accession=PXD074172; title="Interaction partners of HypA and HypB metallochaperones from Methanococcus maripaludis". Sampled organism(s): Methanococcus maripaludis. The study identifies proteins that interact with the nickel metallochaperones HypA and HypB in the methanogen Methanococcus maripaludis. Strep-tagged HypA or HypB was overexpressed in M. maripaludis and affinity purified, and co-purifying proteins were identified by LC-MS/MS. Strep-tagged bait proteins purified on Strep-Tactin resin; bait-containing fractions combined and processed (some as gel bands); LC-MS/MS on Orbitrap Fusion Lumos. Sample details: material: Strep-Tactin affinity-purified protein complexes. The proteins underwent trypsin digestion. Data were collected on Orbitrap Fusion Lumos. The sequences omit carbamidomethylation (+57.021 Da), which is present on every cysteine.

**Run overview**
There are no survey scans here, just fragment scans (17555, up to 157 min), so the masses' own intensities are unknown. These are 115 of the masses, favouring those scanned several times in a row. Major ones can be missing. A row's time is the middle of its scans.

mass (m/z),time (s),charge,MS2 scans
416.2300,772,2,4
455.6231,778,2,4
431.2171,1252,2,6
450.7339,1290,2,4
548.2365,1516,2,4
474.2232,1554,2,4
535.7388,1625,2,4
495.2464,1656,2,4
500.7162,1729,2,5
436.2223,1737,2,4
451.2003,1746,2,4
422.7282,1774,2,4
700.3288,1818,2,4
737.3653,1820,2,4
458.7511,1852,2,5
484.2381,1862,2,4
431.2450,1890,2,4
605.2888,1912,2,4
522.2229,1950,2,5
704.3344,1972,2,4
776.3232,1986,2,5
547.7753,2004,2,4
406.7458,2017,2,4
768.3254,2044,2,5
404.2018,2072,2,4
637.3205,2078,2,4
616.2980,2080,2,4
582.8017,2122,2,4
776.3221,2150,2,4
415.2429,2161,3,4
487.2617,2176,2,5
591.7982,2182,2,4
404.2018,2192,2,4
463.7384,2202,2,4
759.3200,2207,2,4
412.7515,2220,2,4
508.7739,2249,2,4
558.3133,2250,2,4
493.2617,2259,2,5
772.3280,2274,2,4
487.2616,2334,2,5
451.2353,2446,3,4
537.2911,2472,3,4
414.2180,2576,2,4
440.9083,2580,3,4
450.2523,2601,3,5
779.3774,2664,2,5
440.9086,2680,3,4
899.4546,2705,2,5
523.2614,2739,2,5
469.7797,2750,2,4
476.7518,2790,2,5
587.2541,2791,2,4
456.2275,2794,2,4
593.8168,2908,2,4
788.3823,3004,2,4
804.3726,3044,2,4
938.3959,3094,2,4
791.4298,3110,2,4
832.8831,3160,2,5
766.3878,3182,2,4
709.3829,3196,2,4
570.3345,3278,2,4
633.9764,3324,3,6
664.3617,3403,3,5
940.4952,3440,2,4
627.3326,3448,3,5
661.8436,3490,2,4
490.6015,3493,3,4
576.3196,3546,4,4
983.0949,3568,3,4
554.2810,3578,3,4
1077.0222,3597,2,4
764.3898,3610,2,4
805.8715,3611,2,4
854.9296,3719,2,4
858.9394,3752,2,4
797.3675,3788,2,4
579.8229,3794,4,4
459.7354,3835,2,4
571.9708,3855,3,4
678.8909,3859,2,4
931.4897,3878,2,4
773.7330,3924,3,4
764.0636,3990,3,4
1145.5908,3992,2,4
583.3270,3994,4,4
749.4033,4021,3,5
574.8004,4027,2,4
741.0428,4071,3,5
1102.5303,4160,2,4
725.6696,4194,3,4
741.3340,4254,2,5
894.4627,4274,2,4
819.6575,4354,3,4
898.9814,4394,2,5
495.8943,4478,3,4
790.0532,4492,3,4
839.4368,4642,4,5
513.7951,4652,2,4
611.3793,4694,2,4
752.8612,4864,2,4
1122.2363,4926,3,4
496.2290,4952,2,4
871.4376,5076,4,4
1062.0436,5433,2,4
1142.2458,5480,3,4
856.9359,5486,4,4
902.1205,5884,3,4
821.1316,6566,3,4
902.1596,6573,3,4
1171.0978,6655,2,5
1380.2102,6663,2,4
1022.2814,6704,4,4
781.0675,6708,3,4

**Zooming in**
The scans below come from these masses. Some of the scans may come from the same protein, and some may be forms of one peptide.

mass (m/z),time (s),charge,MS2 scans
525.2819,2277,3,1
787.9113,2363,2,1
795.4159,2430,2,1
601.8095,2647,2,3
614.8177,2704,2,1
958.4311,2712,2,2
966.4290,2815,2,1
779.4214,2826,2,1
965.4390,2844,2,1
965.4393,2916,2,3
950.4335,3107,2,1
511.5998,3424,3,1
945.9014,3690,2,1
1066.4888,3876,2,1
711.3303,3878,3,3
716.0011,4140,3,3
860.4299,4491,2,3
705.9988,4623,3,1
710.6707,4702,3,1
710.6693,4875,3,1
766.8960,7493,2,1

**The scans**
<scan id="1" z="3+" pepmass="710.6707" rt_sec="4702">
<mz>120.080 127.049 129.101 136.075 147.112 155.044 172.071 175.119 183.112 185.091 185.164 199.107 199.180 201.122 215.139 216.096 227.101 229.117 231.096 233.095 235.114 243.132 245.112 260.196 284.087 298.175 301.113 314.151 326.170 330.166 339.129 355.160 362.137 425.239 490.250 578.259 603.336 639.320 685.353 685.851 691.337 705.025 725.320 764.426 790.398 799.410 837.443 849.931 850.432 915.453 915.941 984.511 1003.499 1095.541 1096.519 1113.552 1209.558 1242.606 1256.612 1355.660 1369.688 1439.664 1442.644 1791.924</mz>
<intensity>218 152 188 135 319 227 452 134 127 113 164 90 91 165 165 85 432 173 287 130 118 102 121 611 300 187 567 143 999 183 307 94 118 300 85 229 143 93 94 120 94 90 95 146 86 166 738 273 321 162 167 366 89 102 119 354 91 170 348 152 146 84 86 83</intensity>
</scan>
Sequence: GNEMTEVIE[+14.0157]EFPHLDDIK (probable)
Source protein: A-type ATP synthase subunit A (atpA, Q6LYE7)
Annotated peaks: y1 (147.11); y2 (260.20); y4 (490.25); y5 (603.34); y7 (837.44); y8 (984.51); y9 (1113.55); y10 (1256.61); y11 (1369.69); y11^2 (685.35); y13^2 (799.41); y14^2 (849.93); y15^2 (915.45); b2 (172.07); b3 (301.11); y1-H2O (129.10); y9-H2O (1095.54); y9-NH3 (1096.52); y13-H2O^2 (790.40); b2-NH3 (155.04); b3-NH3 (284.09); int EV-CO (201.12); int EV (229.12); int TE (231.10); int MT (233.10); int TEV (330.17); int EMT (362.14); int PHLDD (578.26); int PHLDDI (691.34); Imm-F (120.08); y11^2 isotope (685.85); y14^2 isotope (850.43)

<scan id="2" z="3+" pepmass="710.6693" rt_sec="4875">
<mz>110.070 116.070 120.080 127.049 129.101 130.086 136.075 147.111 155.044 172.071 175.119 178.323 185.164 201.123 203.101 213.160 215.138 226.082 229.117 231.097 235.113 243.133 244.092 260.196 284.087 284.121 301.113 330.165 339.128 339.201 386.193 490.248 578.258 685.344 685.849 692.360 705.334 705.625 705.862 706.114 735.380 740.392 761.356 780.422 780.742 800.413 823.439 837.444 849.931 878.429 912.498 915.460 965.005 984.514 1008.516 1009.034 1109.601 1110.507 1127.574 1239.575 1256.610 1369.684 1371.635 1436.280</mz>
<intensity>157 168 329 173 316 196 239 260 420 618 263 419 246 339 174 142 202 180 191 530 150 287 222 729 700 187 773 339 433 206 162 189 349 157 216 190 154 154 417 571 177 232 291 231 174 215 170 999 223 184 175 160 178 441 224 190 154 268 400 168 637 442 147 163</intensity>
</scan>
The same precursor as scan 1, but 3 min later. A modification may sit on another residue here, which would move the fragments between the two sites. Recurring here: scan 1's y4, y7, y8, y10, y11, y11^2, y14^2 and y15^2.
Sequence: GNEMTEVIEE[+14.0157]FPHLDDIK (probable)
Source protein: A-type ATP synthase subunit A (atpA, Q6LYE7)
Annotated peaks: y1 (147.11); y2 (260.20); y4 (490.25); y6 (740.39); y7 (837.44); y8 (984.51); y9 (1127.57); y10 (1256.61); y11 (1369.68); y11^2 (685.34); y14^2 (849.93); y15^2 (915.46); b2 (172.07); b3 (301.11); y1-H2O (129.10); y1-NH3 (130.09); y10-NH3 (1239.58); b2-NH3 (155.04); b3-NH3 (284.09); int VI-CO (185.16); int EV-CO (201.12); int TE-CO (203.10); int VI (213.16); int IE-CO (215.14); int NE-H2O (226.08); int EV (229.12); int TE (231.10); int IE (243.13); int NE (244.09); int TEV (330.17); int IEE[+14.0157] (386.19); int PHLDD (578.26); Imm-H (110.07); Imm-F (120.08); y11^2 isotope (685.85)

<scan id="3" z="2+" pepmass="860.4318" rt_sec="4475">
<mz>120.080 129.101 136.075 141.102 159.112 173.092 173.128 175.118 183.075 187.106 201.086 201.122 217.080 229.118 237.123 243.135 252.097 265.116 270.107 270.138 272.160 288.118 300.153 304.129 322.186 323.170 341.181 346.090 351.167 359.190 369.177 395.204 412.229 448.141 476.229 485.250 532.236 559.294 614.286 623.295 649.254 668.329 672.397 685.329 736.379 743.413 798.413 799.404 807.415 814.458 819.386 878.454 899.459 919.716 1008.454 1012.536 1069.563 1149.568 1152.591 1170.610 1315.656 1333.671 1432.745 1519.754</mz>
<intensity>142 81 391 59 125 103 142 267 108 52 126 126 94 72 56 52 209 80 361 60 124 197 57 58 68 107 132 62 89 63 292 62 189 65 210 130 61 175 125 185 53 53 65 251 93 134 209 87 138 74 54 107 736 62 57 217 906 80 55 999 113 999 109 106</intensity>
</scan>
Sequence: EASVYTGITIAEYFR (secure)
Source protein: A-type ATP synthase subunit A (atpA, Q6LYE7)
Annotated peaks: y1 (175.12); y2 (322.19); y3 (485.25); y4 (614.29); y5 (685.33); y6 (798.41); y7 (899.46); y8 (1012.54); y9 (1069.56); y10 (1170.61); y11 (1333.67); y12 (1432.75); y13 (1519.75); b2 (201.09); b3 (288.12); y10-H2O (1152.59); y11-H2O (1315.66); b2-H2O (183.08); b3-H2O (270.11); b4-H2O (369.18); b5-H2O (532.24); a2 (173.09); int SV-CO (159.11); int SV (187.11); int YT-CO (237.12); int YT (265.12); int TGI (272.16); Imm-F (120.08); Imm-Y (136.08)

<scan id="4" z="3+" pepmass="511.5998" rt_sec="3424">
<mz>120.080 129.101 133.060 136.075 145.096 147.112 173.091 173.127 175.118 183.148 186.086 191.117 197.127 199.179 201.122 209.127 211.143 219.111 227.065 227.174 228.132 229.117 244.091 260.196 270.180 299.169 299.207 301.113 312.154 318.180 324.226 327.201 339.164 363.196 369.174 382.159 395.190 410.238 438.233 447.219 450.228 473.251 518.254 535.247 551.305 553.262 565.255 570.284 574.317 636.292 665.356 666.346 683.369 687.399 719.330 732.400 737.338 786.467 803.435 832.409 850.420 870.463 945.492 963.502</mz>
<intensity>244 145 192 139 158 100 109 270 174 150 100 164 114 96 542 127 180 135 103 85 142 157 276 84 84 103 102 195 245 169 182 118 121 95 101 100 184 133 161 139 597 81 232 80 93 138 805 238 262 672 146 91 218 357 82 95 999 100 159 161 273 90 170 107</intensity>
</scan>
Sequence: DQGLGVLLTADSTSR (secure)
Source protein: A-type ATP synthase subunit A (atpA, Q6LYE7)
Annotated peaks: y1 (175.12); y3 (363.20); y4 (450.23); y5 (565.26); y6 (636.29); y7 (737.34); y7^2 (369.17); y8 (850.42); y9 (963.50); b2 (244.09); b3 (301.11); b6 (570.28); b7 (683.37); y7-H2O (719.33); y8-H2O (832.41); y9-H2O (945.49); y9-H2O^2 (473.25); b2-NH3 (227.07); b6-NH3 (553.26); b7-H2O (665.36); b7-NH3 (666.35); int TA-CO (145.10); int TA (173.09); int QG (186.09); int LL-CO (199.18); int LL (227.17); int GLG (228.13); int LGV (270.18); int QGL (299.17); int GLGV (327.20)

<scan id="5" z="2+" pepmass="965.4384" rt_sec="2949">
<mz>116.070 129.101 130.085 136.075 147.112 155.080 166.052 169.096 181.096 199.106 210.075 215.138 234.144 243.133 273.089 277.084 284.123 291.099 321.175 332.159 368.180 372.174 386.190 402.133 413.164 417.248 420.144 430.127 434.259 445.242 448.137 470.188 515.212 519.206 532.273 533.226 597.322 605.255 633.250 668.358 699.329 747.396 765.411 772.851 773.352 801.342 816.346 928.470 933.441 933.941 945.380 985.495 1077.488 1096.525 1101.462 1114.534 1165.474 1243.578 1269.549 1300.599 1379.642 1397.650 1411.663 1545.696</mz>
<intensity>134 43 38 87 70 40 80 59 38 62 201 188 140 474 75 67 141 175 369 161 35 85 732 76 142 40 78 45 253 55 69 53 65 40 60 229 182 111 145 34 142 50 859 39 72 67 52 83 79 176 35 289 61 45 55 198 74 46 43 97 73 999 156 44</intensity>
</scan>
Sequence: LEE[+14.0157]M[+15.9949]PGEEGYPAYLSSK (probable)
Source protein: A-type ATP synthase subunit A (atpA, Q6LYE7)
Annotated peaks: y1 (147.11); y2 (234.14); y3 (321.18); y4 (434.26); y5 (597.32); y6 (668.36); y7 (765.41); y8 (928.47); y9 (985.50); y10 (1114.53); y11 (1243.58); y12 (1300.60); y13 (1397.65); y13^2 (699.33); y14^2 (772.85); b2 (243.13); b3 (386.19); b4 (533.23); b7 (816.35); b8 (945.38); b10 (1165.47); y1-H2O (129.10); y1-NH3 (130.09); y7-H2O (747.40); y10-H2O (1096.53); y13-H2O (1379.64); b3-H2O (368.18); b4-H2O (515.21); b10-CH4SO (1101.46); b12-CH4SO (1269.55); b14-CH4SO (1545.70); a2 (215.14); parent-CH4SO^2 (933.44); int PG (155.08); int PA (169.10); int E[+14.0157]M[+15.9949]-H2O (273.09); int PGE (284.12); int E[+14.0157]M[+15.9949] (291.10); int YPA (332.16); int EE[+14.0157]M[+15.9949]-H2O (402.13); int PGEE (413.16); int EE[+14.0157]M[+15.9949] (420.14); int PAYL (445.24); int PGEEG (470.19); int PAYLS (532.27); int PGEEGY (633.25); Imm-Y (136.08); y14^2 isotope (773.35)

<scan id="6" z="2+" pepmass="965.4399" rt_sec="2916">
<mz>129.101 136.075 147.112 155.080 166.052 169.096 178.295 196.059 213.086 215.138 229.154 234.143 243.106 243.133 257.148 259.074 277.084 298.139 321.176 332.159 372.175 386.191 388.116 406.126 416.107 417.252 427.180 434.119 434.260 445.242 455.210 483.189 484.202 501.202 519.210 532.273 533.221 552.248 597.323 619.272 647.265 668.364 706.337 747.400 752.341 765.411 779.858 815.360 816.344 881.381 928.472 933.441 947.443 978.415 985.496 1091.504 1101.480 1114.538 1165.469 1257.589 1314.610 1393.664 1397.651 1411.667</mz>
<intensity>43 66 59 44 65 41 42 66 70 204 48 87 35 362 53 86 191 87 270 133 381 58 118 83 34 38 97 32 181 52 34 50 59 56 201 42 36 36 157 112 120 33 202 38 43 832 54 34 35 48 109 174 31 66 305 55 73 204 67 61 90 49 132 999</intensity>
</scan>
The same precursor as scan 5. A modification may sit on another residue here, which would move the fragments between the two sites. Shared peaks include that scan's y3, y4, y5, y6, y7, y8, y9 and y10.
Sequence: LEEM[+15.9949]PGE[+14.0157]EGYPAYLSSK (probable)
Source protein: A-type ATP synthase subunit A (atpA, Q6LYE7)
Annotated peaks: y1 (147.11); y2 (234.14); y3 (321.18); y4 (434.26); y5 (597.32); y6 (668.36); y7 (765.41); y8 (928.47); y9 (985.50); y10 (1114.54); y11 (1257.59); y12 (1314.61); y13 (1411.67); y13^2 (706.34); y14^2 (779.86); b2 (243.13); b3 (372.18); b4 (519.21); b7 (816.34); b10 (1165.47); y1-H2O (129.10); y7-H2O (747.40); y13-H2O (1393.66); b4-CH4SO (455.21); b4-H2O (501.20); b7-CH4SO (752.34); b8-CH4SO (881.38); a2 (215.14); parent-CH4SO^2 (933.44); int PG (155.08); int PA (169.10); int EM[+15.9949]-H2O (259.07); int EM[+15.9949] (277.08); int PGE[+14.0157] (298.14); int YPA (332.16); int EEM[+15.9949]-H2O (388.12); int EEM[+15.9949] (406.13); int PGE[+14.0157]E (427.18); int PAYL (445.24); int PGE[+14.0157]EG (484.20); int PAYLS (532.27); int PGE[+14.0157]EGY (647.27); Imm-Y (136.08)

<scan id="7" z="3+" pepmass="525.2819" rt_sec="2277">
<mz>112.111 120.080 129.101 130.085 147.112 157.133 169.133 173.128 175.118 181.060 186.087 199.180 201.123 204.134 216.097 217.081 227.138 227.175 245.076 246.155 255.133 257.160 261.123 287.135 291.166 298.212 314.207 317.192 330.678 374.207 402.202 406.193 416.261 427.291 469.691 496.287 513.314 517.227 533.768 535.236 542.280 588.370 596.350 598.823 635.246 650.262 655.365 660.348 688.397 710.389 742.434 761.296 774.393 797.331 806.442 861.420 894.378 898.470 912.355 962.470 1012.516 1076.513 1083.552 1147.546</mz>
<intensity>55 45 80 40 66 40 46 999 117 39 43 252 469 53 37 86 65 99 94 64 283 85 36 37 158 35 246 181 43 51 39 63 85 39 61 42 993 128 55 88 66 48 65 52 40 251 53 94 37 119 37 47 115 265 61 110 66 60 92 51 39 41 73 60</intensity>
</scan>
Sequence: TVLIANTSNM[+15.9949]PVAAR (secure)
Source protein: A-type ATP synthase subunit A (atpA, Q6LYE7)
Annotated peaks: y1 (175.12); y2 (246.16); y3 (317.19); y4 (416.26); y5 (513.31); y5^2 (257.16); y6 (660.35); y6^2 (330.68); y7 (774.39); y8 (861.42); y9 (962.47); y10 (1076.51); y11 (1147.55); b2 (201.12); b3 (314.21); b4 (427.29); y5-NH3 (496.29); y6-CH4SO (596.35); y7-CH4SO (710.39); y9-CH4SO (898.47); y10-CH4SO (1012.52); y11-CH4SO (1083.55); a2 (173.13); int AN (186.09); int LI-CO (199.18); int NT (216.10); int LI (227.18); int ANT (287.14); int LIA (298.21)

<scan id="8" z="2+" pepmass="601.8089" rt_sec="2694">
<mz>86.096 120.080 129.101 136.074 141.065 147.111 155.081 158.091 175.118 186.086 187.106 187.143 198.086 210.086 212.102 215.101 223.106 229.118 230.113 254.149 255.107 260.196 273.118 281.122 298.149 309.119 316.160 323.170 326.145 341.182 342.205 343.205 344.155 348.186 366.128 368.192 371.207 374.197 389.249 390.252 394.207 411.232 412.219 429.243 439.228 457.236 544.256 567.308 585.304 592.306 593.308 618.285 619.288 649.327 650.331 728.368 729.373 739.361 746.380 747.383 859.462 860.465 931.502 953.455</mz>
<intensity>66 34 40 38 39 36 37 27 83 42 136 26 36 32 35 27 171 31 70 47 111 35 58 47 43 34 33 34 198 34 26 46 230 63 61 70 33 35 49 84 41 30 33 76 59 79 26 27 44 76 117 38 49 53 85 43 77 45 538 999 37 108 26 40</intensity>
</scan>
Sequence: GGASAIPGPFGSGK (secure)
Source protein: A-type ATP synthase subunit A (atpA, Q6LYE7)
Annotated peaks: y1 (147.11); y4 (348.19); y6 (592.31); y7 (649.33); y8 (746.38); y9 (859.46); b3 (186.09); b4 (273.12); b5 (344.16); b6 (457.24); y1-H2O (129.10); y2-NH3 (187.11); y7-H2O^2 (316.16); y8-H2O (728.37); b4-H2O (255.11); b5-H2O (326.15); b6-H2O (439.23); a3 (158.09); a6 (429.24); int ASA-H2O (212.10); int ASA (230.11); Imm-L/I (86.10); Imm-F (120.08)

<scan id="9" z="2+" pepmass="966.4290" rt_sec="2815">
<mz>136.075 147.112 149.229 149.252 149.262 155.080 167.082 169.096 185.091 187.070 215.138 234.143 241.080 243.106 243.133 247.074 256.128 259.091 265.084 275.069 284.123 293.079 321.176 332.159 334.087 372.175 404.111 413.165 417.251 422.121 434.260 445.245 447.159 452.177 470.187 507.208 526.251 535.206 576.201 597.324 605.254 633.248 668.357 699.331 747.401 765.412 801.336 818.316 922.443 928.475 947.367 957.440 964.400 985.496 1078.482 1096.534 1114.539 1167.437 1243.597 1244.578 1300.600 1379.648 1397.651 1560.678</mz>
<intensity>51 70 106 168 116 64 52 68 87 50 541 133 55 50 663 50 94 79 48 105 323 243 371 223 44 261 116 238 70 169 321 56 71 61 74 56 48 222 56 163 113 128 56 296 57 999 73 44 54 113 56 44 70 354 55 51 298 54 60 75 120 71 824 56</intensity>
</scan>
Compared with scan 6, the neutral mass is about 1.98 Da heavier. The peaks in common include scan 6's y3, y4, y5, y6, y7, y8, y9 and y10. Shifted by that mass: that scan's b7 to 818.32, b10 to 1167.44.
Sequence: LEEM[+31.9898]PGEEGYPAYLSSK (probable)
Source protein: A-type ATP synthase subunit A (atpA, Q6LYE7)
Annotated peaks: y1 (147.11); y2 (234.14); y3 (321.18); y4 (434.26); y5 (597.32); y6 (668.36); y7 (765.41); y8 (928.48); y9 (985.50); y10 (1114.54); y12 (1300.60); y13 (1397.65); y13^2 (699.33); y14 (1560.68); b2 (243.13); b3 (372.18); b4 (535.21); b7 (818.32); b8 (947.37); b10 (1167.44); y7-H2O (747.40); y10-H2O (1096.53); y13-H2O (1379.65); a2 (215.14); a4 (507.21); int PG (155.08); int PA (169.10); int GE (187.07); int EE-H2O (241.08); int EE (259.09); int EM[+31.9898]-CO (265.08); int EM[+31.9898]-H2O (275.07); int PGE (284.12); int EM[+31.9898] (293.08); int YPA (332.16); int EEM[+31.9898]-H2O (404.11); int PGEE (413.17); int EEM[+31.9898] (422.12); int PAYL (445.25); int PGEEG (470.19); int PGEEGY (633.25); Imm-Y (136.08)

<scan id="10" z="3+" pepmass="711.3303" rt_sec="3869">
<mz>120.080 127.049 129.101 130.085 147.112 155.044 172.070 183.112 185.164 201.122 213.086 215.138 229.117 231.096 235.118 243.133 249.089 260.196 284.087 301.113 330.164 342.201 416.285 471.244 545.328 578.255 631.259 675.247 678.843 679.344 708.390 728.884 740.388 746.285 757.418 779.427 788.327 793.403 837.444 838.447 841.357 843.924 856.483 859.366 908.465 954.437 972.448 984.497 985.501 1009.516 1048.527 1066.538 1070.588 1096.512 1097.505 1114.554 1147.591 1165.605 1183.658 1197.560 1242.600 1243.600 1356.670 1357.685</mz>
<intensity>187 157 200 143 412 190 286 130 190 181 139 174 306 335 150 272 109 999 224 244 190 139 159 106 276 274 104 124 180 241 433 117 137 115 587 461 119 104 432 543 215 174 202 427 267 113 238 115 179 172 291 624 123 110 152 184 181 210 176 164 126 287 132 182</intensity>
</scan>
Compared with scan 1, the neutral mass is about 1.98 Da heavier. Recurring here: that scan's b2, b3, y1, y2 and y7.
Sequence: GNEM[+15.9949]TEVIEEFPHLDDIK (probable)
Source protein: A-type ATP synthase subunit A (atpA, Q6LYE7)
Annotated peaks: y1 (147.11); y2 (260.20); y6 (740.39); y7 (837.44); y10 (1242.60); b2 (172.07); b3 (301.11); y1-H2O (129.10); y1-NH3 (130.09); y16-NH3^2 (972.45); b2-NH3 (155.04); b3-NH3 (284.09); int TEV (330.16); int EVI (342.20); int EVIE (471.24); int PHLDD (578.26); Imm-F (120.08)

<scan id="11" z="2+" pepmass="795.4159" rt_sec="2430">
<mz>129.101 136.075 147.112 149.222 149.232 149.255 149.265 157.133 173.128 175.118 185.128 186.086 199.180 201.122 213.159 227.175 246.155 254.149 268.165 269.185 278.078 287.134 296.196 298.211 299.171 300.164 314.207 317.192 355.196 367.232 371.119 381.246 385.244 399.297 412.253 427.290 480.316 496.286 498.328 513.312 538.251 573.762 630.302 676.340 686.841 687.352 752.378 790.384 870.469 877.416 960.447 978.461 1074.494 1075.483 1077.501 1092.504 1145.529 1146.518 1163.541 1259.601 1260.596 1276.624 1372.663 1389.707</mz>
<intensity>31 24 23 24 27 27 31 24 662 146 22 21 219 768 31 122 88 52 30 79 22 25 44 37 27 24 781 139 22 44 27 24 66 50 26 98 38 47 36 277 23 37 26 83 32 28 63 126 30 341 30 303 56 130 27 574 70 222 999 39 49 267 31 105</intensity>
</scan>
Compared with scan 7, this peptide measures about 15.99 Da heavier. Recurring here: scan 7's b2, b3, b4, y1, y2, y3 and y5. Shifted by that mass: that scan's y6 to 676.34, y7 to 790.38, y8 to 877.42, y9 to 978.46, y10 to 1092.50.
Sequence: TVLIANTSNM[+31.9898]PVAAR (probable)
Source protein: A-type ATP synthase subunit A (atpA, Q6LYE7)
Annotated peaks: y1 (175.12); y2 (246.16); y3 (317.19); y5 (513.31); y6 (676.34); y7 (790.38); y8 (877.42); y9 (978.46); y10 (1092.50); y11 (1163.54); y12 (1276.62); y13 (1389.71); b2 (201.12); b3 (314.21); b4 (427.29); b5 (498.33); y3-NH3 (300.16); y5-NH3 (496.29); y9-H2O (960.45); y10-H2O (1074.49); y10-NH3 (1075.48); y11-H2O (1145.53); y11-NH3 (1146.52); y11-NH3^2 (573.76); y12-NH3 (1259.60); y12-NH3^2 (630.30); y13-NH3^2 (686.84); b3-H2O (296.20); b5-H2O (480.32); a2 (173.13); a4 (399.30); int IA-CO (157.13); int IA (185.13); int AN (186.09); int LI-CO (199.18); int VL (213.16); int LI (227.18); int PVA (268.17); int NM[+31.9898] (278.08); int ANT (287.13); int LIA (298.21); int IAN (299.17); int LIAN (412.25); y12-NH3 isotope (1260.60)

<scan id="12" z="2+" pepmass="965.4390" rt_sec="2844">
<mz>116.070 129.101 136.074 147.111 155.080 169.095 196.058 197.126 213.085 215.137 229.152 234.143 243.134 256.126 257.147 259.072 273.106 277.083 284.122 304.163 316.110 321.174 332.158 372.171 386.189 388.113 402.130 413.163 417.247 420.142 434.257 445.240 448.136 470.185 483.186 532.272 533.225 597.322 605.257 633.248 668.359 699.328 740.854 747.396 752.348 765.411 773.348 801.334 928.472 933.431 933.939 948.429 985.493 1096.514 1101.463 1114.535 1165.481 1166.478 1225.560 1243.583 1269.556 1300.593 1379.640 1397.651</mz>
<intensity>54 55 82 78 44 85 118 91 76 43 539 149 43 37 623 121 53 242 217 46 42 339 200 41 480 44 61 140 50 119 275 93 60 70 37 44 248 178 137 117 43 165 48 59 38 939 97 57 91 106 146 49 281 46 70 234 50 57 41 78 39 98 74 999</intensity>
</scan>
Same precursor as scan 5, but 2 min earlier. A modification may sit on another residue here, which would move the fragments between the two sites. Recurring here: that scan's y7, y8, y9, y10, y11, y12, y13 and y13^2.
Sequence: LE[+14.0157]EM[+15.9949]PGEEGYPAYLSSK (favoured); or LEE[+14.0157]M[+15.9949]PGEEGYPAYLSSK (outside chance)
Source protein: A-type ATP synthase subunit A (atpA, Q6LYE7)
Annotated peaks (best match): y1 (147.11); y2 (234.14); y3 (321.17); y4 (434.26); y5 (597.32); y6 (668.36); y7 (765.41); y8 (928.47); y9 (985.49); y10 (1114.54); y11 (1243.58); y12 (1300.59); y13 (1397.65); y13^2 (699.33); b2 (257.15); b3 (386.19); b4 (533.23); y1-H2O (129.10); y7-H2O (747.40); y10-H2O (1096.51); y11-H2O (1225.56); y13-H2O (1379.64); b10-CH4SO (1101.46); b12-CH4SO (1269.56); a2 (229.15); int PG (155.08); int PA (169.10); int EM[+15.9949]-H2O (259.07); int E[+14.0157]E (273.11); int EM[+15.9949] (277.08); int PGE (284.12); int GEE (316.11); int YPA (332.16); int E[+14.0157]EM[+15.9949]-H2O (402.13); int PGEE (413.16); int E[+14.0157]EM[+15.9949] (420.14); int PAYL (445.24); int PGEEG (470.19); int PAYLS (532.27); int PGEEGY (633.25); Imm-Y (136.07)

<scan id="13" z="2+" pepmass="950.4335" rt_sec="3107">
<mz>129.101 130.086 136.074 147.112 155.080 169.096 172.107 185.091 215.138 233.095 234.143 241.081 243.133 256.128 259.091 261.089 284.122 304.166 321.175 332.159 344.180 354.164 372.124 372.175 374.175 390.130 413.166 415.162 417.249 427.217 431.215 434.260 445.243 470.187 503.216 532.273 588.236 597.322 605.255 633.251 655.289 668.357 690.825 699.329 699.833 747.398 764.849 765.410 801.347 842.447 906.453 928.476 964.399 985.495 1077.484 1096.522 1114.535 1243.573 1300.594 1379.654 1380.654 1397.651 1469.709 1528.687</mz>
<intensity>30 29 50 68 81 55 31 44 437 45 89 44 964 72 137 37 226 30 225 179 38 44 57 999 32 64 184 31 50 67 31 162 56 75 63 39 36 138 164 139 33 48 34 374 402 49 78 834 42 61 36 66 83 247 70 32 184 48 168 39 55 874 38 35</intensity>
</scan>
Against scan 9, the neutral mass is about 31.99 Da lighter. Recurring here: that scan's y6, y7, y8, y9, y10, y12, y13 and y13^2. Shifted by that mass: that scan's b4 to 503.22, y14 to 1528.69.
Sequence: LEEMPGEEGYPAYLSSK (secure)
Source protein: A-type ATP synthase subunit A (atpA, Q6LYE7)
Annotated peaks: y1 (147.11); y2 (234.14); y3 (321.18); y4 (434.26); y5 (597.32); y6 (668.36); y7 (765.41); y8 (928.48); y9 (985.50); y10 (1114.54); y11 (1243.57); y12 (1300.59); y13 (1397.65); y13^2 (699.33); y14 (1528.69); y14^2 (764.85); b2 (243.13); b3 (372.18); b4 (503.22); y1-H2O (129.10); y1-NH3 (130.09); y7-H2O (747.40); y10-H2O (1096.52); b3-H2O (354.16); a2 (215.14); a3 (344.18); int PG (155.08); int PA (169.10); int EM-CO (233.10); int EE-H2O (241.08); int EE (259.09); int EM (261.09); int PGE (284.12); int YPA (332.16); int EEM-H2O (372.12); int EEM (390.13); int PGEE (413.17); int EMPG (415.16); int PAYL (445.24); int PGEEG (470.19); int PAYLS (532.27); int PGEEGY (633.25); Imm-Y (136.07); y13^2 isotope (699.83)

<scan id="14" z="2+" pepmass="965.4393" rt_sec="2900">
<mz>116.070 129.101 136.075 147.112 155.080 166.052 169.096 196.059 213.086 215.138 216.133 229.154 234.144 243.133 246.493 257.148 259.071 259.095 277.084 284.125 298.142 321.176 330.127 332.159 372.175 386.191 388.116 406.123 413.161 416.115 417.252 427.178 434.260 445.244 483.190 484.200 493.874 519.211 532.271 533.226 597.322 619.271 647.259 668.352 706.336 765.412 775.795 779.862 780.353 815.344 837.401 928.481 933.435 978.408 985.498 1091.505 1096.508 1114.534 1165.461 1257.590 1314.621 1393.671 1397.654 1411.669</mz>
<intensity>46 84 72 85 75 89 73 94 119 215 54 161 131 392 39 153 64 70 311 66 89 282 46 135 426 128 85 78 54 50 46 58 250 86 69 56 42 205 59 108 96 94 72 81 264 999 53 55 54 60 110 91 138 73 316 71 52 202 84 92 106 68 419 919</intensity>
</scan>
The same precursor as scan 6 and at about the same time. Recurring here: that scan's y8, y9, y10, y11, y12, y13, y13^2 and y14^2.
Sequence: LEEM[+15.9949]PGE[+14.0157]EGYPAYLSSK (probable)
Source protein: A-type ATP synthase subunit A (atpA, Q6LYE7)
Annotated peaks: y1 (147.11); y2 (234.14); y3 (321.18); y4 (434.26); y5 (597.32); y7 (765.41); y8 (928.48); y9 (985.50); y10 (1114.53); y11 (1257.59); y12 (1314.62); y13 (1411.67); y13^2 (706.34); y14^2 (779.86); b2 (243.13); b3 (372.18); b4 (519.21); b10 (1165.46); y1-H2O (129.10); y2-H2O (216.13); y13-H2O (1393.67); a2 (215.14); parent-CH4SO^2 (933.44); int PG (155.08); int PA (169.10); int EM[+15.9949] (277.08); int GE[+14.0157]E (330.13); int YPA (332.16); int EEM[+15.9949]-H2O (388.12); int EEM[+15.9949] (406.12); int PGE[+14.0157]E (427.18); int PAYL (445.24); int PGE[+14.0157]EG (484.20); int PAYLS (532.27); Imm-Y (136.08)

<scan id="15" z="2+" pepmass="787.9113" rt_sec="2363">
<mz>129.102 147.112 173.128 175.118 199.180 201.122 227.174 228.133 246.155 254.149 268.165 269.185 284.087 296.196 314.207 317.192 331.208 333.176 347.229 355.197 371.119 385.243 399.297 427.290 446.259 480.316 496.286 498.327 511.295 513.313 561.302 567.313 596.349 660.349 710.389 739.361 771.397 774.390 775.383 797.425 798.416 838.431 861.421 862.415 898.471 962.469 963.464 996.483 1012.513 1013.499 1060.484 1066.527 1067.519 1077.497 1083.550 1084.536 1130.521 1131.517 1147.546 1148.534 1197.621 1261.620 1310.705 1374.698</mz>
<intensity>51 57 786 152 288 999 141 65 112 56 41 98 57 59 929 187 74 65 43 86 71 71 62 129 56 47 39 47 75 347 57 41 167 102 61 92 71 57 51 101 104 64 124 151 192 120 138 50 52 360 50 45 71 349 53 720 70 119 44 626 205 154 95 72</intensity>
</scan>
Against scan 7, the neutral mass is about 0.98 Da heavier. Shared peaks include scan 7's y1, y2, y3, y5, y6, y7, y8 and y9. Moved by the same mass: that scan's y10 to 1077.50, y11 to 1148.53.
Sequence: TVLIAN[+0.9840]TSNM[+15.9949]PVAAR (probable); or TVLIANTSN[+0.9840]M[+15.9949]PVAAR (outside chance)
Source protein: A-type ATP synthase subunit A (atpA, Q6LYE7)
Annotated peaks (best match): y1 (175.12); y2 (246.16); y3 (317.19); y5 (513.31); y6 (660.35); y7 (774.39); y8 (861.42); y9 (962.47); y10 (1077.50); y11 (1148.53); y12 (1261.62); y13 (1374.70); b2 (201.12); b3 (314.21); b4 (427.29); b5 (498.33); y5-NH3 (496.29); y6-CH4SO (596.35); y7-CH4SO (710.39); y8-CH4SO (797.43); y9-CH4SO (898.47); y10-CH4SO (1013.50); y11-CH4SO (1084.54); y11-H2O (1130.52); y11-NH3 (1131.52); y12-CH4SO (1197.62); y13-CH4SO (1310.71); b3-H2O (296.20); b5-H2O (480.32); a2 (173.13); a4 (399.30); int LI-CO (199.18); int LI (227.17); int PVA (268.17); y9 isotope (963.46)

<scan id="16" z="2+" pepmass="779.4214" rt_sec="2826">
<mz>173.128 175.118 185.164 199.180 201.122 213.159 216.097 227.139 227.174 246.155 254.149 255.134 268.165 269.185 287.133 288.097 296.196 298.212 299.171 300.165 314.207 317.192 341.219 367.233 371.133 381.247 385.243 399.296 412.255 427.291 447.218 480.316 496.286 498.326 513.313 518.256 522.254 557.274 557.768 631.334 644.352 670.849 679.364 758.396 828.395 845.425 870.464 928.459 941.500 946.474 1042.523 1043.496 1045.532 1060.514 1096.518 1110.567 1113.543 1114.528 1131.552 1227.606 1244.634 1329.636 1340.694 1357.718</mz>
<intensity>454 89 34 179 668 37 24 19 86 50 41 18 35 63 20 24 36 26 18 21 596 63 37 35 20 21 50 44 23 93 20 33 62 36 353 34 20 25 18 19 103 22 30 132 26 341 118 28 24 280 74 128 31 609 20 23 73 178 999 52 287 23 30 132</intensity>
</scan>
Relative to scan 7, the neutral mass is about 16.00 Da lighter. Shared peaks include scan 7's b2, b3, b4, y1, y2, y3 and y5. Shifted by that mass: that scan's y6 to 644.35, y7 to 758.40, y8 to 845.43, y9 to 946.47, y10 to 1060.51.
Sequence: TVLIANTSNMPVAAR (secure)
Source protein: A-type ATP synthase subunit A (atpA, Q6LYE7)
Annotated peaks: y1 (175.12); y2 (246.16); y3 (317.19); y5 (513.31); y6 (644.35); y7 (758.40); y8 (845.43); y9 (946.47); y10 (1060.51); y11 (1131.55); y12 (1244.63); y13 (1357.72); y13^2 (679.36); b2 (201.12); b3 (314.21); b4 (427.29); b5 (498.33); b10 (1045.53); y3-NH3 (300.17); y5-NH3 (496.29); y8-NH3 (828.40); y9-H2O (928.46); y10-NH3 (1043.50); y11-H2O (1113.54); y11-NH3 (1114.53); y11-H2O^2 (557.27); y11-NH3^2 (557.77); y12-NH3 (1227.61); y13-NH3 (1340.69); y13-NH3^2 (670.85); b3-H2O (296.20); b5-H2O (480.32); a2 (173.13); a4 (399.30); int VL-CO (185.16); int LI-CO (199.18); int VL (213.16); int NT (216.10); int LI (227.17); int PVA (268.17); int ANT (287.13); int LIA (298.21); int IAN (299.17); int LIAN (412.26)

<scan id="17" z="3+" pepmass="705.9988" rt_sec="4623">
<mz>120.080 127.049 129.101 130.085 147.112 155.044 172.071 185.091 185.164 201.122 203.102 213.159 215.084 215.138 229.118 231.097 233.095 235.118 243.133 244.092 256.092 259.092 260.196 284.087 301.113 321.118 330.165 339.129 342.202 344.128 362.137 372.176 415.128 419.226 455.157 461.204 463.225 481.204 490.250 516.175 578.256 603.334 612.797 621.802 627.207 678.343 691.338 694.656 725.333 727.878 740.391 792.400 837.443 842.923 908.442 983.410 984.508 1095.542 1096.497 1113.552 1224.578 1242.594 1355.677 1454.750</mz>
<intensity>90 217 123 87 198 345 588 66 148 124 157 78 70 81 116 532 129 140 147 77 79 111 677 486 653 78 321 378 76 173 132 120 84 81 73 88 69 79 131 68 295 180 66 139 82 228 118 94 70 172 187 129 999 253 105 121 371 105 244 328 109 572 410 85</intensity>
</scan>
Relative to scan 2, this peptide measures about 14.01 Da lighter. Shared peaks include that scan's b2, b3, y1, y2, y4, y6, y7 and y8. Moved by the same mass, divided by the ion's charge: that scan's y9 to 1113.55, y10 to 1242.59, y11 to 1355.68, y11^2 to 678.34, y14^2 to 842.92.
Sequence: GNEMTEVIEEFPHLDDIK (secure)
Source protein: A-type ATP synthase subunit A (atpA, Q6LYE7)
Annotated peaks: y1 (147.11); y2 (260.20); y4 (490.25); y5 (603.33); y6 (740.39); y7 (837.44); y7^2 (419.23); y8 (984.51); y9 (1113.55); y10 (1242.59); y10^2 (621.80); y11 (1355.68); y11^2 (678.34); y12 (1454.75); y12^2 (727.88); y13^2 (792.40); y14^2 (842.92); y15^2 (908.44); b2 (172.07); b3 (301.11); y1-H2O (129.10); y1-NH3 (130.09); y9-H2O (1095.54); y10-H2O (1224.58); y10-H2O^2 (612.80); b2-NH3 (155.04); b3-NH3 (284.09); b4-NH3 (415.13); b5-NH3 (516.18); int VI-CO (185.16); int EV-CO (201.12); int TE-CO (203.10); int VI (213.16); int MT-H2O (215.08); int IE-CO (215.14); int EV (229.12); int TE (231.10); int MT (233.10); int PH (235.12); int IE (243.13); int NE (244.09); int EE (259.09); int TEV (330.17); int EVI (342.20); int EMT-H2O (344.13); int EMT (362.14); int IEE (372.18); int MTEV (461.20); int PHLD (463.23); int HLDD (481.20); int PHLDD (578.26); int PHLDDI (691.34); Imm-F (120.08)

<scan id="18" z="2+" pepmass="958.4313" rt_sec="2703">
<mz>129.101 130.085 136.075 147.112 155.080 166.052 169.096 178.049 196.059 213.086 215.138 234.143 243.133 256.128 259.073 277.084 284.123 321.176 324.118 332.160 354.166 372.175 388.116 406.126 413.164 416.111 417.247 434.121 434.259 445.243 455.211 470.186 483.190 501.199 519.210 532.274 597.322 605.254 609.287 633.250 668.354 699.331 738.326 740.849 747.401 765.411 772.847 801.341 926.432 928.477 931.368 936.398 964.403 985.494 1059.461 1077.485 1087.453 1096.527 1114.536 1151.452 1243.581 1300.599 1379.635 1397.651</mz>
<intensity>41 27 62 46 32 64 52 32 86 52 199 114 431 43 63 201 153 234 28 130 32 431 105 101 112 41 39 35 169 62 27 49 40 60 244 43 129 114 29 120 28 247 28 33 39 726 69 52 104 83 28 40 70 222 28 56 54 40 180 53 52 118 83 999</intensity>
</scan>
Compared with scan 5, this peptide measures about 14.01 Da lighter. Shared peaks include scan 5's y8, y9, y10, y11, y12, y13, y13^2 and y14^2. Shifted by that mass: scan 5's b3 to 372.18, b4 to 519.21, b8 to 931.37, b10 to 1151.45.
Sequence: LEEM[+15.9949]PGEEGYPAYLSSK (secure)
Source protein: A-type ATP synthase subunit A (atpA, Q6LYE7)
Annotated peaks: y1 (147.11); y2 (234.14); y3 (321.18); y4 (434.26); y5 (597.32); y6 (668.35); y7 (765.41); y8 (928.48); y9 (985.49); y10 (1114.54); y11 (1243.58); y12 (1300.60); y13 (1397.65); y13^2 (699.33); y14^2 (772.85); b2 (243.13); b3 (372.18); b4 (519.21); b8 (931.37); b10 (1151.45); y1-H2O (129.10); y1-NH3 (130.09); y7-H2O (747.40); y10-H2O (1096.53); y13-H2O (1379.64); y14-CH4SO^2 (740.85); b3-H2O (354.17); b4-CH4SO (455.21); b4-H2O (501.20); b6-CH4SO (609.29); b7-CH4SO (738.33); b10-CH4SO (1087.45); a2 (215.14); parent-CH4SO^2 (926.43); int PG (155.08); int PA (169.10); int EM[+15.9949]-H2O (259.07); int EM[+15.9949] (277.08); int PGE (284.12); int YPA (332.16); int EEM[+15.9949]-H2O (388.12); int EEM[+15.9949] (406.13); int PGEE (413.16); int PAYL (445.24); int PGEEG (470.19); int PAYLS (532.27); int PGEEGY (633.25); Imm-Y (136.08)

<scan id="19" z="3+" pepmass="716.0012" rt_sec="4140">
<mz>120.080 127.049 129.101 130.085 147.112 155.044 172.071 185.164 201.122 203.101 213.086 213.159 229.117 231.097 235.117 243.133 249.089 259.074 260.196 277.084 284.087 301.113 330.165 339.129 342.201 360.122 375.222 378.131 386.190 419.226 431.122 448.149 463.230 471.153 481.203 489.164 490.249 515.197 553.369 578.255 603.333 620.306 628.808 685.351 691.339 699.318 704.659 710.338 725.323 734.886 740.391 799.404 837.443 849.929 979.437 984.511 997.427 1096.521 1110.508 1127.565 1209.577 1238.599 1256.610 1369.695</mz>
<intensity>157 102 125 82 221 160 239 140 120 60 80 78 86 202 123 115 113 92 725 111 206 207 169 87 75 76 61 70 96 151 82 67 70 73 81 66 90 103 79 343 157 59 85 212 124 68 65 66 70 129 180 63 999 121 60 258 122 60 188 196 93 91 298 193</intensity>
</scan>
Compared with scan 10, the neutral mass is about 14.01 Da heavier. The peaks in common include scan 10's b2, b3, y1, y2, y6 and y7. Shifted by that mass: scan 10's y10 to 1256.61.
Sequence: GNEM[+15.9949]TEVIEE[+14.0157]FPHLDDIK (probable); or GNEM[+15.9949]TEVIE[+14.0157]EFPHLDDIK (outside chance)
Source protein: A-type ATP synthase subunit A (atpA, Q6LYE7)
Annotated peaks (best match): y1 (147.11); y2 (260.20); y3 (375.22); y4 (490.25); y5 (603.33); y6 (740.39); y7 (837.44); y7^2 (419.23); y8 (984.51); y9 (1127.57); y10 (1256.61); y10^2 (628.81); y11 (1369.70); y11^2 (685.35); y12^2 (734.89); y13^2 (799.40); y14^2 (849.93); b2 (172.07); b3 (301.11); b4 (448.15); y1-H2O (129.10); y1-NH3 (130.09); y10-H2O (1238.60); b2-NH3 (155.04); b3-NH3 (284.09); b4-NH3 (431.12); int VI-CO (185.16); int EV-CO (201.12); int TE-CO (203.10); int TE-H2O (213.09); int VI (213.16); int EV (229.12); int TE (231.10); int PH (235.12); int IE (243.13); int M[+15.9949]T (249.09); int EM[+15.9949]-H2O (259.07); int EM[+15.9949] (277.08); int TEV (330.17); int EVI (342.20); int EM[+15.9949]T-H2O (360.12); int EM[+15.9949]T (378.13); int IEE[+14.0157] (386.19); int PHLD (463.23); int HLDD (481.20); int PHLDD (578.26); int PHLDDI (691.34); Imm-F (120.08)

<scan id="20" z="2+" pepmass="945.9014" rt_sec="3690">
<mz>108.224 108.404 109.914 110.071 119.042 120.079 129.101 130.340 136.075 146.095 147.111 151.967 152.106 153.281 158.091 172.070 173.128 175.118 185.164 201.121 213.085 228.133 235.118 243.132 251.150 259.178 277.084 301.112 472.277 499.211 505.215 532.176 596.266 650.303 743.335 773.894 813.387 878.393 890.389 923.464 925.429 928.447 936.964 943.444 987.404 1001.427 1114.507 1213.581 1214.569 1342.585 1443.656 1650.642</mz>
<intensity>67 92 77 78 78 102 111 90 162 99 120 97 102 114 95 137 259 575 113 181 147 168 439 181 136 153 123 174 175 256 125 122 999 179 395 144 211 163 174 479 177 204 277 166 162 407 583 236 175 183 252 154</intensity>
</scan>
Against scan 10, the neutral mass is about 241.18 Da lighter. Shared peaks include that scan's b2 and b3. Shifted by that mass: scan 10's y6 to 499.21 (y4 here), y7 to 596.27 (y5 here), y10 to 1001.43 (y8 here).
Sequence: GNEM[+15.9949]TEVIEEFPHLDD (secure)
Source protein: A-type ATP synthase subunit A (atpA, Q6LYE7)
Annotated peaks: y4 (499.21); y5 (596.27); y6 (743.34); y8 (1001.43); y9 (1114.51); y10 (1213.58); y12 (1443.66); b2 (172.07); b3 (301.11); b8 (890.39); b5-NH3 (532.18); Imm-H (110.07); Imm-F (120.08)

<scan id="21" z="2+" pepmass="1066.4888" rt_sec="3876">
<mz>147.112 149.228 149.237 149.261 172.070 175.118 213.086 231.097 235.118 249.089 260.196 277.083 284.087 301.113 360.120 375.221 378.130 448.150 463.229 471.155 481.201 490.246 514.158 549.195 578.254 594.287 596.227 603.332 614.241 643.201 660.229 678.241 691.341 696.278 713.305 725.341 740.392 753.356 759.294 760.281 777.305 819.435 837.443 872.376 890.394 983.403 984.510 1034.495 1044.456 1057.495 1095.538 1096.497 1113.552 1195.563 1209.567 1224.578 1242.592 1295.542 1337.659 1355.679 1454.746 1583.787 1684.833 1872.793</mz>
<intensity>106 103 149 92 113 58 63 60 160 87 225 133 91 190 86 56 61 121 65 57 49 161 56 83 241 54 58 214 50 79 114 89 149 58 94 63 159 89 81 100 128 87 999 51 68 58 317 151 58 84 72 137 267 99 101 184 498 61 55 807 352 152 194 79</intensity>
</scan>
The same neutral mass as scan 10, at another charge and at about the same time. Shared peaks include scan 10's b2, b3, y1, y2, y6, y7 and y10.
Sequence: GNEM[+15.9949]TEVIEEFPHLDDIK (secure)
Source protein: A-type ATP synthase subunit A (atpA, Q6LYE7)
Annotated peaks: y1 (147.11); y2 (260.20); y3 (375.22); y4 (490.25); y5 (603.33); y6 (740.39); y7 (837.44); y8 (984.51); y9 (1113.55); y10 (1242.59); y11 (1355.68); y12 (1454.75); y13 (1583.79); y14 (1684.83); b2 (172.07); b3 (301.11); b4 (448.15); b5 (549.20); b6 (678.24); b7 (777.31); b8 (890.39); b11 (1295.54); b16 (1872.79); y7-H2O (819.44); y9-H2O (1095.54); y10-H2O (1224.58); y11-H2O (1337.66); b3-NH3 (284.09); b6-CH4SO (614.24); b6-H2O (660.23); b7-CH4SO (713.31); b7-H2O (759.29); b7-NH3 (760.28); b8-H2O (872.38); parent-CH4SO^2 (1034.50); parent-H2O^2 (1057.50); int TE-H2O (213.09); int TE (231.10); int PH (235.12); int M[+15.9949]T (249.09); int EM[+15.9949] (277.08); int EM[+15.9949]T-H2O (360.12); int EM[+15.9949]T (378.13); int PHLD (463.23); int HLDD (481.20); int PHLDD (578.25); int PHLDDI (691.34)

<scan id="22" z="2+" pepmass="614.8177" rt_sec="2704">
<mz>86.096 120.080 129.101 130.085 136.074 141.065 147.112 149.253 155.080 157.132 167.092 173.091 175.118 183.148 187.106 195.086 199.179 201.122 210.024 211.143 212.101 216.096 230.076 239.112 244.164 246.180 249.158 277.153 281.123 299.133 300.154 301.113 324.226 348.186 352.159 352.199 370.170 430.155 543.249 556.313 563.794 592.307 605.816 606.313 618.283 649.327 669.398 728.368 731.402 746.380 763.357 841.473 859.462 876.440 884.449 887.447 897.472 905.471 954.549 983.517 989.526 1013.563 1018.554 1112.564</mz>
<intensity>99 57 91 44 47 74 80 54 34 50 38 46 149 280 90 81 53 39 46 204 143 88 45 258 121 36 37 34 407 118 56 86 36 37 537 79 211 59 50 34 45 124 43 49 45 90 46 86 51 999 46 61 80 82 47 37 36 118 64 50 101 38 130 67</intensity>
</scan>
Against scan 8, the neutral mass is about 26.02 Da heavier. Shared peaks include that scan's y1, y4, y6, y7, y8 and y9. Shifted by that mass: scan 8's b3 to 212.10, b4 to 299.13, b5 to 370.17.
Sequence: [+26.0157]-GGASAIPGPFGSGK (probable)
Source protein: A-type ATP synthase subunit A (atpA, Q6LYE7)
Annotated peaks: y1 (147.11); y4 (348.19); y6 (592.31); y7 (649.33); y8 (746.38); y9 (859.46); b2 (141.07); b3 (212.10); b4 (299.13); b5 (370.17); y1-H2O (129.10); y1-NH3 (130.09); y2-NH3 (187.11); y8-H2O (728.37); b4-H2O (281.12); b5-H2O (352.16); parent-H2O^2 (605.82); int PG (155.08); int IP-CO (183.15); int IP (211.14); int GAS (216.10); int PGPFGS (543.25); Imm-L/I (86.10); Imm-F (120.08); parent-H2O^2 isotope (606.31)

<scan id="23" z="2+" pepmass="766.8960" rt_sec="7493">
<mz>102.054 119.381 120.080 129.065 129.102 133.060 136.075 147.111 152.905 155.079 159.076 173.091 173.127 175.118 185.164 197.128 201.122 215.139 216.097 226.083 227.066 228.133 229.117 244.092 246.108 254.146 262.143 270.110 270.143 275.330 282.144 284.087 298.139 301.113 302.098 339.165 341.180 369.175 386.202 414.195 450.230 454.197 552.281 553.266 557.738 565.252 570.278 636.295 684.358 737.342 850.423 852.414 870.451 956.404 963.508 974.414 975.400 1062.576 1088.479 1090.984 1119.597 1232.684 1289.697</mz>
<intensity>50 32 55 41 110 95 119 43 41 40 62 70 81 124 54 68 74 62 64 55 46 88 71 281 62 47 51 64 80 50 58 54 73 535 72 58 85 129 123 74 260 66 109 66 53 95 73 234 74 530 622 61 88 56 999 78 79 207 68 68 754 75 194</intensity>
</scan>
Same neutral mass as scan 4, at another charge, but 68 min later. The peaks in common include that scan's y1, y4, y5, y6, y7, y7^2, y8 and y9.
Sequence: DQGLGVLLTADSTSR (secure)
Source protein: A-type ATP synthase subunit A (atpA, Q6LYE7)
Annotated peaks: y1 (175.12); y4 (450.23); y5 (565.25); y6 (636.30); y7 (737.34); y7^2 (369.18); y8 (850.42); y9 (963.51); y10 (1062.58); y11 (1119.60); y12 (1232.68); y13 (1289.70); b2 (244.09); b3 (301.11); b4 (414.20); b6 (570.28); b2-H2O (226.08); b2-NH3 (227.07); b3-NH3 (284.09); b5-NH3 (454.20); b6-H2O (552.28); b6-NH3 (553.27); a2 (216.10); a4 (386.20); int TA-H2O (155.08); int TA (173.09); int LT-H2O (197.13); int LT (215.14); int GLG (228.13)

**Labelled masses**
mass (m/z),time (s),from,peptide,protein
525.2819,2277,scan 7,TVLIANTSNM[+15.9949]PVAAR,atpA
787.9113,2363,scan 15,TVLIAN[+0.9840]TSNM[+15.9949]PVAAR (site uncertain),atpA
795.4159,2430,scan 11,TVLIANTSNM[+31.9898]PVAAR,atpA
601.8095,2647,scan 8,GGASAIPGPFGSGK,atpA
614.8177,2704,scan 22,[+26.0157]-GGASAIPGPFGSGK,atpA
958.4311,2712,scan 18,LEEM[+15.9949]PGEEGYPAYLSSK,atpA
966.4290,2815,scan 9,LEEM[+31.9898]PGEEGYPAYLSSK,atpA
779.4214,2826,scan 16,TVLIANTSNMPVAAR,atpA
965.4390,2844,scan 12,LE[+14.0157]EM[+15.9949]PGEEGYPAYLSSK (site uncertain),atpA
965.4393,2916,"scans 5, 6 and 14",LEEM[+15.9949]PGE[+14.0157]EGYPAYLSSK,atpA
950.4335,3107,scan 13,LEEMPGEEGYPAYLSSK,atpA
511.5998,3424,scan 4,DQGLGVLLTADSTSR,atpA
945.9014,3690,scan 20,GNEM[+15.9949]TEVIEEFPHLDD,atpA
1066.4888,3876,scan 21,GNEM[+15.9949]TEVIEEFPHLDDIK,atpA
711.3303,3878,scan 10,GNEM[+15.9949]TEVIEEFPHLDDIK,atpA
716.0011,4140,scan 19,GNEM[+15.9949]TEVIEE[+14.0157]FPHLDDIK (site uncertain),atpA
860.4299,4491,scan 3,EASVYTGITIAEYFR,atpA
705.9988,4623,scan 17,GNEMTEVIEEFPHLDDIK,atpA
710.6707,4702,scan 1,GNEMTEVIE[+14.0157]EFPHLDDIK,atpA
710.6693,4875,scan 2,GNEMTEVIEE[+14.0157]FPHLDDIK,atpA
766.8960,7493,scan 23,DQGLGVLLTADSTSR,atpA

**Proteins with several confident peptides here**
- Scans 1, 2, 3, 4, 5, 6, 7, 8, 9, 10, 11, 12, 13, 14, 15, 16, 17, 18, 19, 20, 21, 22 and 23: 7 peptides of A-type ATP synthase subunit A (atpA, Q6LYE7). These scans cover residues 225-238, 263-280, 289-333 and 345-361 of its 586 residues.